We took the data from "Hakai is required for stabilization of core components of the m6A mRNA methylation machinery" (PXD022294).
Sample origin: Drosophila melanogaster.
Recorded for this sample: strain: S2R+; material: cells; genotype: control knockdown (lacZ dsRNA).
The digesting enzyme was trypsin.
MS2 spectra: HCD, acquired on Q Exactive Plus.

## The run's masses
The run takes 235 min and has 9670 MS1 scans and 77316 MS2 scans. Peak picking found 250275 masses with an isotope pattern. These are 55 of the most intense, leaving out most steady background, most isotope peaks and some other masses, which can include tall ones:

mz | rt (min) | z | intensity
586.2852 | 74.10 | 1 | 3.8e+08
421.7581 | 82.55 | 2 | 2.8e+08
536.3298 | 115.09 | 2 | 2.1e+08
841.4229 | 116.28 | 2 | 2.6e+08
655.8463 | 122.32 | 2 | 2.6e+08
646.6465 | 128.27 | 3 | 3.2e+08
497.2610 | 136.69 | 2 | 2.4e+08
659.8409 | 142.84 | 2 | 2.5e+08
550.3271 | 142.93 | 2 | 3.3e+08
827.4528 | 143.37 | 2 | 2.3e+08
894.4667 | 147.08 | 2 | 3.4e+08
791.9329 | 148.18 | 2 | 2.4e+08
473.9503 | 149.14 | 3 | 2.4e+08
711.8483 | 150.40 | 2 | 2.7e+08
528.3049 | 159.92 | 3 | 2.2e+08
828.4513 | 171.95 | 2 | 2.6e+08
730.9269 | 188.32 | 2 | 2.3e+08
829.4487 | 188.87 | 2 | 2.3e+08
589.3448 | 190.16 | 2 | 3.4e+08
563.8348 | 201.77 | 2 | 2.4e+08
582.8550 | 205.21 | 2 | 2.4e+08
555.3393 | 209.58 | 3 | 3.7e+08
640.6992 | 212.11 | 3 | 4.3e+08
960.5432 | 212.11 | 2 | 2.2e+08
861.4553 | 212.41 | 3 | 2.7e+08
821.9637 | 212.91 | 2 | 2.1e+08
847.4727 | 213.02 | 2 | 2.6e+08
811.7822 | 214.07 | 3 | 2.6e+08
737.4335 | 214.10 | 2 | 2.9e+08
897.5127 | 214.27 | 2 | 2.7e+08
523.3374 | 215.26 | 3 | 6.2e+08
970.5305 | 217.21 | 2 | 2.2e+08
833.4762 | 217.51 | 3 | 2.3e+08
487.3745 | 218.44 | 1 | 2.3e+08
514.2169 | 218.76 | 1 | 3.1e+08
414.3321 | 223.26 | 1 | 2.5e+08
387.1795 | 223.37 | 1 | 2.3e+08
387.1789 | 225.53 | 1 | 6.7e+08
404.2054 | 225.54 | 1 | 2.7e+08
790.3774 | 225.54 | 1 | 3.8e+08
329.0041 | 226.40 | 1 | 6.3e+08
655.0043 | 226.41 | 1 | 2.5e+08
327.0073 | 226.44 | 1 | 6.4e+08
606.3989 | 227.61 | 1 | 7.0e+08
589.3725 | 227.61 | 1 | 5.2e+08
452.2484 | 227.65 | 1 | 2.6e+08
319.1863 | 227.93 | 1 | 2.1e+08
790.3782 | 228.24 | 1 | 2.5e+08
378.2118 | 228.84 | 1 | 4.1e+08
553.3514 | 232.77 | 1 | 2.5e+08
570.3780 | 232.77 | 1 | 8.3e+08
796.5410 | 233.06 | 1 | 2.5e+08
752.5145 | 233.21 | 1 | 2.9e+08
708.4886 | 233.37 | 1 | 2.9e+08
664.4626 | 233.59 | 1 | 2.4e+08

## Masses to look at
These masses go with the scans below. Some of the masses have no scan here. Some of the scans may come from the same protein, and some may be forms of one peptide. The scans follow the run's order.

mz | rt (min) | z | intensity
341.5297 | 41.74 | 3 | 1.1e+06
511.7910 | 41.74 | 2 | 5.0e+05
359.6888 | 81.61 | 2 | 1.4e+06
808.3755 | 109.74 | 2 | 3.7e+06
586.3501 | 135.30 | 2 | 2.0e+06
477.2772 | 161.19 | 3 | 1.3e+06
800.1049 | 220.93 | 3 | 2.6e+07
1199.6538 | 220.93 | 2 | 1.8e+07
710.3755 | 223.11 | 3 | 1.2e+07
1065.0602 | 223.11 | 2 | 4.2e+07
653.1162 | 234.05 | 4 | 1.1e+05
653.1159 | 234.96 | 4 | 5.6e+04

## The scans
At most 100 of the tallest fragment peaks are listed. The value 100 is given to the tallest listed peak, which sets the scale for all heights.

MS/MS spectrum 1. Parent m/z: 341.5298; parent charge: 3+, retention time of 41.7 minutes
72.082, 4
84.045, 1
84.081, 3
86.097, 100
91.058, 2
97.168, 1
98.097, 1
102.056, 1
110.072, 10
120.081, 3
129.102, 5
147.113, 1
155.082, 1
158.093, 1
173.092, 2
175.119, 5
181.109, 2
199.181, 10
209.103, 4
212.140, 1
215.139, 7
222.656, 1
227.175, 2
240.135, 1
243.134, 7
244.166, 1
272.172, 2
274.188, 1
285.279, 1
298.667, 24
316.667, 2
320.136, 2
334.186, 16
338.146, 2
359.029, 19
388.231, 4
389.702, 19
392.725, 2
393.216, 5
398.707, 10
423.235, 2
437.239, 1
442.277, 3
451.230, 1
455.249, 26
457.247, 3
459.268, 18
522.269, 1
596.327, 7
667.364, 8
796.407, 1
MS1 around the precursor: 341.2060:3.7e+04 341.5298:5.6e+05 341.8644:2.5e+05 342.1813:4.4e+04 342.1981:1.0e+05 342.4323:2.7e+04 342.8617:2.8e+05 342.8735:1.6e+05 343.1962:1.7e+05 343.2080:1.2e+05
Potential peptides: {"ILEAHANVR": "99%"}
Protein: Unc-112-related protein (Fit1, Q9VZI3)
Fragment ions: 86.10 is immonium L/I; 455.25 is y8++; 298.67 is y5++; 389.70 is y7-H2O++; 459.27 is y4; 334.19 is y6++; 110.07 is immonium H; 199.18 is a2; 398.71 is y7++; 667.36 is y6; 215.14 is int. LE-CO; 596.33 is y5; 243.13 is int. LE; 175.12 is y1; 388.23 is y3; 209.10 is int. AH; 72.08 is immonium V; 227.18 is b2; 320.14 is int. EAH-H2O; 181.11 is int. AH-CO; 338.15 is int. EAH; 796.41 is y7; 274.19 is y2; 102.06 is immonium E; 84.05 is immonium E-H2O; 158.09 is y1-NH3; 451.23 is int. LEAH

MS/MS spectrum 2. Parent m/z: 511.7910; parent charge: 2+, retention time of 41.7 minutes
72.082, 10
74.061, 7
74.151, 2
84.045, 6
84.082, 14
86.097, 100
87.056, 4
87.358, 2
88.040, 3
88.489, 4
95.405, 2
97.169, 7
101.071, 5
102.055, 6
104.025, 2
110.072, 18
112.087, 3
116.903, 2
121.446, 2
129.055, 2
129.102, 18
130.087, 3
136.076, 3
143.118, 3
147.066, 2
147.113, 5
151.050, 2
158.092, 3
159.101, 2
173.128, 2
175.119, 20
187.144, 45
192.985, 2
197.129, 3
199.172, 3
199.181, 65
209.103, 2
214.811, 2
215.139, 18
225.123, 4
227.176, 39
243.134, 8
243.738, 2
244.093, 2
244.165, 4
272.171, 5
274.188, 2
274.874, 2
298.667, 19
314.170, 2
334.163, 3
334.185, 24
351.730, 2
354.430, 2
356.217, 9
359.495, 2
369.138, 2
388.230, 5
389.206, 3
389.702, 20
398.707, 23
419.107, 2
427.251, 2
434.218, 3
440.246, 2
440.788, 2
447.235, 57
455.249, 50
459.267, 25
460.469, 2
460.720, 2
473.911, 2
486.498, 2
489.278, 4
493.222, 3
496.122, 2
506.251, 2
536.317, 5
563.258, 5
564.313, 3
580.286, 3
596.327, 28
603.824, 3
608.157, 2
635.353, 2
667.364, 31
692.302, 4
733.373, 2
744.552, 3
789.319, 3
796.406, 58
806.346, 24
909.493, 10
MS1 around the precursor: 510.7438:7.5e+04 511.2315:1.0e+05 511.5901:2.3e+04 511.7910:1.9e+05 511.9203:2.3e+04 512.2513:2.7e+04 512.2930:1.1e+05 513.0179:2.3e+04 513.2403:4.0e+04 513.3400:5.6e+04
Same neutral mass as scan 1, at another charge and at about the same time. Shared peaks include that scan's y4, y5, y5++, y6, y6++, y7, y7++ and y8++.
Potential peptides: {"ILEAHANVR": "99%"}
Protein: Unc-112-related protein (Fit1, Q9VZI3)
Fragment ions: 86.10 is immonium L/I; 199.18 is a2; 796.41 is y7; 455.25 is y8++; 227.18 is b2; 667.36 is y6; 596.33 is y5; 459.27 is y4; 334.19 is y6++; 398.71 is y7++; 175.12 is y1; 389.70 is y7-H2O++; 298.67 is y5++; 215.14 is int. LE-CO; 110.07 is immonium H; 909.49 is y8; 72.08 is immonium V; 356.22 is b3; 243.13 is int. LE; 84.05 is immonium E-H2O; 102.06 is immonium E; 388.23 is y3; 536.32 is a5; 87.06 is immonium N; 225.12 is int. LE-H2O; 564.31 is b5; 112.09 is immonium R-NH3; 158.09 is y1-NH3; 209.10 is int. AH; 427.25 is b4; 635.35 is b6; 314.17 is int. LEA; 274.19 is y2

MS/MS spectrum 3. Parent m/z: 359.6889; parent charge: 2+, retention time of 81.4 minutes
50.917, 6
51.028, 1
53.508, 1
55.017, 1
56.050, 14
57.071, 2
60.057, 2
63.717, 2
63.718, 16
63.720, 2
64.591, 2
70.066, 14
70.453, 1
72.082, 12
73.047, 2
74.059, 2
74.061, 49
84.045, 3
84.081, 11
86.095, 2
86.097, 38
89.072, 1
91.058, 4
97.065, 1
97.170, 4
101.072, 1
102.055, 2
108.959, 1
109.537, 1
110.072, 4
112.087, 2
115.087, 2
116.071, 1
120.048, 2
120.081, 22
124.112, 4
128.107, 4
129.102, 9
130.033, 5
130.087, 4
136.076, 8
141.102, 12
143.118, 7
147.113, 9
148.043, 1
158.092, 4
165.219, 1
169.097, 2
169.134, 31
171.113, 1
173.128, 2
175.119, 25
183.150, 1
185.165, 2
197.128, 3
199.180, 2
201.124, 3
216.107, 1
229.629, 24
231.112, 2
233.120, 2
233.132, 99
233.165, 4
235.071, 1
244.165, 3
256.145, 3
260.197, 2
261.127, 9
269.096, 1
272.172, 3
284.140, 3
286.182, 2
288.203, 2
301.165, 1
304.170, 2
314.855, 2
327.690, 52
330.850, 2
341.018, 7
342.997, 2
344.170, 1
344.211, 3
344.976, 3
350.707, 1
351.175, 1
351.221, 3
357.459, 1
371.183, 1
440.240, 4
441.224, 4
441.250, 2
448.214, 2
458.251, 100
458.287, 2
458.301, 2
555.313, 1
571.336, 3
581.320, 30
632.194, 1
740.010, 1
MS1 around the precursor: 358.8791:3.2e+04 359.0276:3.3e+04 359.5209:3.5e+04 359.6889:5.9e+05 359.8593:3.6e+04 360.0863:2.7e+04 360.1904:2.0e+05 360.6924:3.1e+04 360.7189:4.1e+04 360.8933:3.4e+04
Potential peptides: none found

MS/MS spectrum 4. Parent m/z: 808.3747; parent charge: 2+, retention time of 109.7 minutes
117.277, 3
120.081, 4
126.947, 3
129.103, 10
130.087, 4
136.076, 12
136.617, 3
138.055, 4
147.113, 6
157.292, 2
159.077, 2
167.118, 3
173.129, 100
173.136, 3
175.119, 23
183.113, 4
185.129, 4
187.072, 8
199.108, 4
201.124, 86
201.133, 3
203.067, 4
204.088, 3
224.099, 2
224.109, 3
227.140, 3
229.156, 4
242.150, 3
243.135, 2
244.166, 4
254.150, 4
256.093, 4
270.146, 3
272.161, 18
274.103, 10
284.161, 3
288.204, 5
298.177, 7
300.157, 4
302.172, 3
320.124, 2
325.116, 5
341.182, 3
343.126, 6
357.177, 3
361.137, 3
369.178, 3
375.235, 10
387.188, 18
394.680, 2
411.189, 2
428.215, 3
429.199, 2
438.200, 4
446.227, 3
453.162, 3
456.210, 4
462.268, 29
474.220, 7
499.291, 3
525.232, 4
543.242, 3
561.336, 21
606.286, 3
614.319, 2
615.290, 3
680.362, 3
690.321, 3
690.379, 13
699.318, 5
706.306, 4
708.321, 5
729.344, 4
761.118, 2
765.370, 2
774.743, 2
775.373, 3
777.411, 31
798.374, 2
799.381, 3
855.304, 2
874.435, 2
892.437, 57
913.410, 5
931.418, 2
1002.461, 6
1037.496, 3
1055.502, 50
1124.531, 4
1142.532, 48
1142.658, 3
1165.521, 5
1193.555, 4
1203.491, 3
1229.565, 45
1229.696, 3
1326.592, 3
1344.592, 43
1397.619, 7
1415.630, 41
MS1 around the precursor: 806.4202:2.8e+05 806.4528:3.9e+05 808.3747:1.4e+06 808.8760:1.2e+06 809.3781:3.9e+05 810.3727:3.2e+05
Potential peptides: {"SLADSSYDSEVSSIR": "99%"}
Protein: Unc-112-related protein (Fit1, Q9VZI3)
Fragment ions: 173.13 is a2; 201.12 is b2; 892.44 is y8; 1055.50 is y9; 1142.53 is y10; 1229.57 is y11; 1344.59 is y12; 1415.63 is y13; 777.41 is y7; 462.27 is y4; 175.12 is y1; 561.34 is y5; 387.19 is b4; 272.16 is b3; 690.38 is y6; 136.08 is immonium Y; 375.24 is y3; 274.10 is int. ADS; 187.07 is int. AD; 474.22 is b5; 1397.62 is y13-H2O; 288.20 is y2; 699.32 is y13-H2O++; 708.32 is y13++; 203.07 is int. DS; 244.17 is a3; 456.21 is b5-H2O; 706.31 is b7-H2O; 185.13 is int. LA; 1124.53 is y10-H2O; 256.09 is int. ADS-H2O; 254.15 is b3-H2O; 300.16 is int. LAD; 183.11 is b2-H2O; 543.24 is b6-H2O; 1037.50 is y9-H2O; 1326.59 is y12-H2O; 446.23 is a5; 606.29 is y11-H2O++; 615.29 is y11++; 369.18 is b4-H2O; 453.16 is int. DSSY; 361.14 is int. ADSS; 874.44 is y8-H2O; 159.08 is int. AD-CO

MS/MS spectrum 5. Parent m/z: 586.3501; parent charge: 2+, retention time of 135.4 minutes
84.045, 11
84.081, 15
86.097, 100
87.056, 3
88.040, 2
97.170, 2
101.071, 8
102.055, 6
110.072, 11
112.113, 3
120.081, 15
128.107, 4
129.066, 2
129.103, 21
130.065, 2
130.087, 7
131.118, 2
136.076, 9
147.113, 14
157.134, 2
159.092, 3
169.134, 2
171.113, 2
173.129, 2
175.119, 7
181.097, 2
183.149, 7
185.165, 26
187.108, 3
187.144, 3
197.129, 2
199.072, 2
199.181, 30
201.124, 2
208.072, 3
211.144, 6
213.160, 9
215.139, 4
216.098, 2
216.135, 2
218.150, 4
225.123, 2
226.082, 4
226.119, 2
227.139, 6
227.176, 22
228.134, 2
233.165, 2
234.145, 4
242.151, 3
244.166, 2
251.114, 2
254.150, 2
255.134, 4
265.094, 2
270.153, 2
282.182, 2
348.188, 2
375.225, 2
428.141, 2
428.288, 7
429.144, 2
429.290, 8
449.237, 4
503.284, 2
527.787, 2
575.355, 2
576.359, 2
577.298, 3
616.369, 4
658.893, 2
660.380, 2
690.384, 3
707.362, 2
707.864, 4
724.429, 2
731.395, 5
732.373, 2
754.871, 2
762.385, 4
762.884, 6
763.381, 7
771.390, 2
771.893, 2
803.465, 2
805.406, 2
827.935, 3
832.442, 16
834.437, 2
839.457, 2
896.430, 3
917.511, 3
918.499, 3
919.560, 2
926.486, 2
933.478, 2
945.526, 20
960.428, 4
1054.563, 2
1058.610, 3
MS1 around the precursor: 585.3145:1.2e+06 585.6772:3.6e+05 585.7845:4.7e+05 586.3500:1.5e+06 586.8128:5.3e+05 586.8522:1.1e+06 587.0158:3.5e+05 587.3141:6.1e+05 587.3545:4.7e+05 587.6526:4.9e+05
Potential peptides: {"ILITDLQVEK": "99%"}
Protein: Unc-112-related protein (Fit1, Q9VZI3)
Fragment ions: 86.10 is immonium L/I; 199.18 is a2; 227.18 is b2; 129.10 is y1-H2O; 945.53 is y8; 832.44 is y7; 84.08 is immonium K-NH3; 147.11 is y1; 84.05 is immonium E-H2O; 101.07 is immonium Q; 130.09 is y1-NH3; 102.06 is immonium E; 731.40 is y6; 616.37 is y5; 1058.61 is y9; 88.04 is immonium D; 375.23 is y3; 503.28 is y4

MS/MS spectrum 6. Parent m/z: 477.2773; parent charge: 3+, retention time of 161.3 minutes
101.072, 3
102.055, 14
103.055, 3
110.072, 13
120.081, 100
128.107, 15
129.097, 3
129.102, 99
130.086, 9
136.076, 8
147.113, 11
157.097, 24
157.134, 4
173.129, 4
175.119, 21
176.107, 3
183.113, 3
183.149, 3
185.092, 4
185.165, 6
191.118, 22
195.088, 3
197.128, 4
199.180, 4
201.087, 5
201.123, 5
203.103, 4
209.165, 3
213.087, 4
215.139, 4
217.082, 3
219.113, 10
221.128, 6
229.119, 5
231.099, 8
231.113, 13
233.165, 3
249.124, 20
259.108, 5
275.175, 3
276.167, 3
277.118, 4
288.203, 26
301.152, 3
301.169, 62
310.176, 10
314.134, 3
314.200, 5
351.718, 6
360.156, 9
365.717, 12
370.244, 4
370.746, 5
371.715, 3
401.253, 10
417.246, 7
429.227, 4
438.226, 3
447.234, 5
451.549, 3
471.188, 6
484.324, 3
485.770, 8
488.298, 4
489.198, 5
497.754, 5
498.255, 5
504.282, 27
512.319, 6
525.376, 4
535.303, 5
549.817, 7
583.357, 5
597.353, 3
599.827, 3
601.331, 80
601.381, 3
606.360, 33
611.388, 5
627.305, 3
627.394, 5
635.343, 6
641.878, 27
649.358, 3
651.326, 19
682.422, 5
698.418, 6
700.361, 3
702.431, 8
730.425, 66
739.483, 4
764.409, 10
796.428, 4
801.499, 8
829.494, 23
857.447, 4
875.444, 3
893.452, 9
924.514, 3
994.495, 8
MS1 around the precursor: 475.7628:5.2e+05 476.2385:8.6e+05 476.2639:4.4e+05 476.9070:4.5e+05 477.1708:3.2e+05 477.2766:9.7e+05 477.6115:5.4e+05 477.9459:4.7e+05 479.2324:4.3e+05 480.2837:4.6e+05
Potential peptides: {"FAIRLEVPSEIR": "99%"}
Protein: Unc-112-related protein (Fit1, Q9VZI3)
Fragment ions: 120.08 is immonium F; 601.33 is y5; 730.43 is b6; 301.17 is y5++; 606.36 is y10++; 504.28 is y4; 641.88 is y11++; 288.20 is y2; 157.10 is int. PS-CO; 829.49 is b7; 191.12 is a2; 175.12 is y1; 102.06 is immonium E; 365.72 is b6++; 219.11 is b2; 801.50 is a7; 702.43 is a6; 549.82 is y9++; 417.25 is y3; 512.32 is int. IRLE; 201.12 is int. EV-CO; 229.12 is int. EV; 185.09 is int. PS; 488.30 is b4; 197.13 is int. VP; 597.35 is y10-H2O++; 601.38 is b5; 217.08 is int. SE; 924.51 is y8-H2O; 314.13 is int. PSE

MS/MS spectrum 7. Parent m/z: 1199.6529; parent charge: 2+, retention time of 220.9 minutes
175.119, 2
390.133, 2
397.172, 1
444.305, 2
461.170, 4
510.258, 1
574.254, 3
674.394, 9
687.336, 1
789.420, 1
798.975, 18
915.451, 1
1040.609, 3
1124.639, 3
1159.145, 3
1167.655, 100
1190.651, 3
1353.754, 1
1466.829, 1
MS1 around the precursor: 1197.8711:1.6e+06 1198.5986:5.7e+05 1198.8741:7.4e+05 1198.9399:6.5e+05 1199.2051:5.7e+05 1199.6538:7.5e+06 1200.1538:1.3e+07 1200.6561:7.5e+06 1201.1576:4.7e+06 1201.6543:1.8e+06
Potential peptides: {"(ac)-M(ox)EAAILDIINGILAIDTERIR": "99%"}
Protein: FI03275p (CG32164-RA, B5RIL6)
Fragment ions: 1167.66 is p-CH4SO++; 798.98 is y14++; 674.39 is y5; 461.17 is b4; 1190.65 is p-H2O++; 574.25 is b5; 1040.61 is y19++; 175.12 is y1; 390.13 is b3; 444.31 is y3; 510.26 is b5-CH4SO; 397.17 is b4-CH4SO; 915.45 is b8; 1353.75 is y12-NH3; 1466.83 is y13-NH3; 789.42 is y6; 687.34 is b6

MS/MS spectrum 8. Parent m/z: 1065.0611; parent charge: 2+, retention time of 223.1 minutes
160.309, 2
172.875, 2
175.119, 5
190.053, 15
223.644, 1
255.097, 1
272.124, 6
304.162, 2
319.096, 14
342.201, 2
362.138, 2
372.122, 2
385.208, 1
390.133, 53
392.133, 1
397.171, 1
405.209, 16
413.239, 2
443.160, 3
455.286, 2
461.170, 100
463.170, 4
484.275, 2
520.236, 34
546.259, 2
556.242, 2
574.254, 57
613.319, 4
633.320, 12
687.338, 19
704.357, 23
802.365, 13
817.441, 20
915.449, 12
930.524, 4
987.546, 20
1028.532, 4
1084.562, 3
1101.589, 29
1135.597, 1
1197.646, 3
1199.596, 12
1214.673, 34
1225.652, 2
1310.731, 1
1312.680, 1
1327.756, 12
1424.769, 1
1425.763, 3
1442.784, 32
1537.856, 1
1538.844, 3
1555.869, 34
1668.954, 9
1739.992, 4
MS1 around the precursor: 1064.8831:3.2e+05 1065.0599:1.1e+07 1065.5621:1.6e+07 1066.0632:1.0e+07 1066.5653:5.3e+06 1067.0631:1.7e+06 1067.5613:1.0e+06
Against scan 7, the neutral mass is about 269.18 Da lighter. Recurring here: that scan's b3, b4, b5, b6, b8 and y1. Moved by the same mass: that scan's y5 to 405.21 (y3 here), y6 to 520.24 (y4 here).
Potential peptides: {"(ac)-M(ox)EAAILDIINGILAIDTER": "99%"}
Protein: FI03275p (CG32164-RA, B5RIL6)
Fragment ions: 461.17 is b4; 574.25 is b5; 390.13 is b3; 1555.87 is y14; 520.24 is y4; 1214.67 is y11; 1442.78 is y13; 1101.59 is y10; 704.36 is y6; 817.44 is y7; 987.55 is y9; 687.34 is b6; 405.21 is y3; 190.05 is b1; 319.10 is b2; 802.37 is b7; 1199.60 is b11; 633.32 is y5; 1327.76 is y12; 915.45 is b8; 1668.95 is y15; 272.12 is int. EAA; 175.12 is y1; 930.52 is y8; 1028.53 is b9; 1739.99 is y16; 443.16 is b4-H2O; 1425.76 is b13; 1084.56 is y10-NH3; 1197.65 is y11-NH3; 1538.84 is y14-NH3; 342.20 is int. ILD; 304.16 is y2; 546.26 is a5; 362.14 is a3; 413.24 is int. AILD; 372.12 is b3-H2O; 556.24 is b5-H2O; 455.29 is int. ILDI; 255.10 is b2-CH4SO; 1424.77 is y13-H2O; 1312.68 is b12; 385.21 is int. EAAI; 1537.86 is y14-H2O; 1310.73 is y12-NH3; 1135.60 is b11-CH4SO; 397.17 is b4-CH4SO

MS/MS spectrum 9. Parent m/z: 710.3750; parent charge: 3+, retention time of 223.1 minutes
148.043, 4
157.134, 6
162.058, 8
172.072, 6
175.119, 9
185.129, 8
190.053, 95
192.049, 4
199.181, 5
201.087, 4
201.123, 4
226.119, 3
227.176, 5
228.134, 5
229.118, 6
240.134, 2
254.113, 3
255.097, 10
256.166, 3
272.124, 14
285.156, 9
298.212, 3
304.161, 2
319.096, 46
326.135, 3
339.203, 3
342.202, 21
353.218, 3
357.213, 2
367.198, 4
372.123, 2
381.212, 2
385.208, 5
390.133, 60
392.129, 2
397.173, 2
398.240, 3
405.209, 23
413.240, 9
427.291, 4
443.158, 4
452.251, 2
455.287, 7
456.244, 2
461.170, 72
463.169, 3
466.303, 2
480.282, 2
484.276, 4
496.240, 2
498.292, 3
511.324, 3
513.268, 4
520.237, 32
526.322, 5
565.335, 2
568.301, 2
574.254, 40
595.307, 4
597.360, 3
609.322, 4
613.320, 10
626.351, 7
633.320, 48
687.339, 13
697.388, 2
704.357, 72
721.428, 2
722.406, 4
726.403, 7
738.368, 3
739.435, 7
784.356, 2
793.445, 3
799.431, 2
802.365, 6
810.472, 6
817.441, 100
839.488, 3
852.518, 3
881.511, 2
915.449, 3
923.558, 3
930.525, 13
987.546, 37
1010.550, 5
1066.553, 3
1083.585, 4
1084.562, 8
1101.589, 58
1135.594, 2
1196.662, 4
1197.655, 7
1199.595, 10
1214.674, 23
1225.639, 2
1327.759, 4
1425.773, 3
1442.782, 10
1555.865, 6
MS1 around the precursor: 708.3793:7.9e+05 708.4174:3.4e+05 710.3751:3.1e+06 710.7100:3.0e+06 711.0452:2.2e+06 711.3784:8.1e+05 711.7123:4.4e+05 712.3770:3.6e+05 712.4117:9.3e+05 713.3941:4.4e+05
Same neutral mass as scan 8, at another charge and at about the same time. Recurring here: that scan's y7, y8, y9, y10, y11, y12, y13 and y14.
Potential peptides: {"(ac)-M(ox)EAAILDIINGILAIDTER": "99%"}
Protein: FI03275p (CG32164-RA, B5RIL6)
Fragment ions: 817.44 is y7; 190.05 is b1; 704.36 is y6; 461.17 is b4; 390.13 is b3; 1101.59 is y10; 633.32 is y5; 319.10 is b2; 574.25 is b5; 987.55 is y9; 520.24 is y4; 405.21 is y3; 1214.67 is y11; 342.20 is int. ILD; 272.12 is int. EAA; 687.34 is b6; 930.53 is y8; 1199.60 is b11; 1442.78 is y13; 255.10 is b2-CH4SO; 413.24 is int. AILD; 285.16 is int. ING; 175.12 is y1; 185.13 is int. AI; 162.06 is a1; 1084.56 is y10-NH3; 1197.66 is y11-NH3; 455.29 is int. ILDI; 1555.87 is y14; 229.12 is int. LD; 802.37 is b7; 172.07 is int. NG; 157.13 is int. AI-CO; 199.18 is int. IL-CO; 385.21 is int. EAAI; 227.18 is int. IL; 228.13 is int. IN; 201.12 is int. LD-CO; 1327.76 is y12; 201.09 is int. EA; 1196.66 is y11-H2O; 443.16 is b4-H2O; 1083.59 is y10-H2O; 398.24 is int. IING; 915.45 is b8; 738.37 is b7-CH4SO; 326.14 is b3-CH4SO; 254.11 is int. EAA-H2O; 1425.77 is b13; 256.17 is int. AAI; 298.21 is int. AIL; 304.16 is y2; 1135.59 is b11-CH4SO; 456.24 is int. DIIN; 799.43 is y7-H2O; 372.12 is b3-H2O; 397.17 is b4-CH4SO; 784.36 is b7-H2O

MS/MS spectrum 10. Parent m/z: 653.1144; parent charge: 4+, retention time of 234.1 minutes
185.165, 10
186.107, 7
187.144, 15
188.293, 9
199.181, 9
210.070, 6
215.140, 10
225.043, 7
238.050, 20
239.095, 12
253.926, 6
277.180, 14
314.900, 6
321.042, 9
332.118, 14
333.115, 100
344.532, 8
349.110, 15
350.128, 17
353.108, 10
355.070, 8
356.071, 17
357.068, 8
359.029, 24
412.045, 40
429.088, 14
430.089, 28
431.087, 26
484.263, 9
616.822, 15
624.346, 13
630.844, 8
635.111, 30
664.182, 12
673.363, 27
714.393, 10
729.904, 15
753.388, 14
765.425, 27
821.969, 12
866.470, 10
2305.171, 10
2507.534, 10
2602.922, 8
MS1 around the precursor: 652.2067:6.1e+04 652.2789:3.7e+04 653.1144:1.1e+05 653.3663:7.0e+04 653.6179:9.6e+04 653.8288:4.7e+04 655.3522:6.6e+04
Potential peptides: {"ARPSIEAHLEQILAITIEASYKR": "90%"}
Protein: a variant or close relative of FI03275p (CG32164-RA, B5RIL6)
Fragment ions: 765.43 is b14++; 673.36 is b12++; 729.90 is b13++; 616.82 is b11++; 753.39 is y6; 624.35 is y5; 821.97 is b15++; 866.47 is y7; 484.26 is y8++

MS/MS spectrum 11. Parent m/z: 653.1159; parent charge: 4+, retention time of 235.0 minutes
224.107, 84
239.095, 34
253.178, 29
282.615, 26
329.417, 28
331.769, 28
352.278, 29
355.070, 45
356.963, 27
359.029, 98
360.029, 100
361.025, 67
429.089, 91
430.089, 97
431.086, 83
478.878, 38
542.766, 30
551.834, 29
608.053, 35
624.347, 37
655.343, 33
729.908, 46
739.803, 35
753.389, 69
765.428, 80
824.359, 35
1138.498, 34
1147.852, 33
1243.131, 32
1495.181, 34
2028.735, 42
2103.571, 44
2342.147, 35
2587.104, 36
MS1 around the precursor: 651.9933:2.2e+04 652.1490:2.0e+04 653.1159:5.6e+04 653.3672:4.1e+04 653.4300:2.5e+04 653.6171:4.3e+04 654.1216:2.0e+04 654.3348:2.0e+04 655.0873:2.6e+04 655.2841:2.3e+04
The same precursor as scan 10. Shared peaks include scan 10's b13++, b14++, y5 and y6.
Potential peptides: {"ARPSIEAHLEQILAITIEASYKR": "60%"}
Protein: a variant or close relative of FI03275p (CG32164-RA, B5RIL6), if the peptide is right
Fragment ions: 765.43 is b14++; 753.39 is y6; 729.91 is b13++; 624.35 is y5

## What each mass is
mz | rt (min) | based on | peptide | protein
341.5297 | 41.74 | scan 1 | ILEAHANVR | Fit1
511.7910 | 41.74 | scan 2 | ILEAHANVR | Fit1
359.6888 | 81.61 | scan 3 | unknown | -
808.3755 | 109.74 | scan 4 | SLADSSYDSEVSSIR | Fit1
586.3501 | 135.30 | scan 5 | ILITDLQVEK | Fit1
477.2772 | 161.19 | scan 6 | FAIRLEVPSEIR | Fit1
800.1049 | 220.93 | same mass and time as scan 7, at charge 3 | (ac)-M(ox)EAAILDIINGILAIDTERIR | FI03275p (B5RIL6)
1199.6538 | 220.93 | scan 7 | (ac)-M(ox)EAAILDIINGILAIDTERIR | FI03275p (B5RIL6)
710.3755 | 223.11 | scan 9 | (ac)-M(ox)EAAILDIINGILAIDTER | FI03275p (B5RIL6)
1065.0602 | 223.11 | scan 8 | (ac)-M(ox)EAAILDIINGILAIDTER | FI03275p (B5RIL6)
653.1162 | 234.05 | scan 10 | ARPSIEAHLEQILAITIEASYKR | a variant or close relative of FI03275p (B5RIL6)
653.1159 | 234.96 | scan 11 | ARPSIEAHLEQILAITIEASYKR (uncertain) | a variant or close relative of FI03275p (B5RIL6), if the peptide is right

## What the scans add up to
- Scans 1, 2, 4, 5 and 6: 4 peptides of Unc-112-related protein (Fit1, Q9VZI3). These scans cover residues 13-22, 468-479, 511-525 and 568-576 of its 708 residues.
- Scans 7, 8, 9 and 10: 3 peptides of FI03275p (CG32164-RA, B5RIL6) or of its close relatives. Scan 11 may belong here too.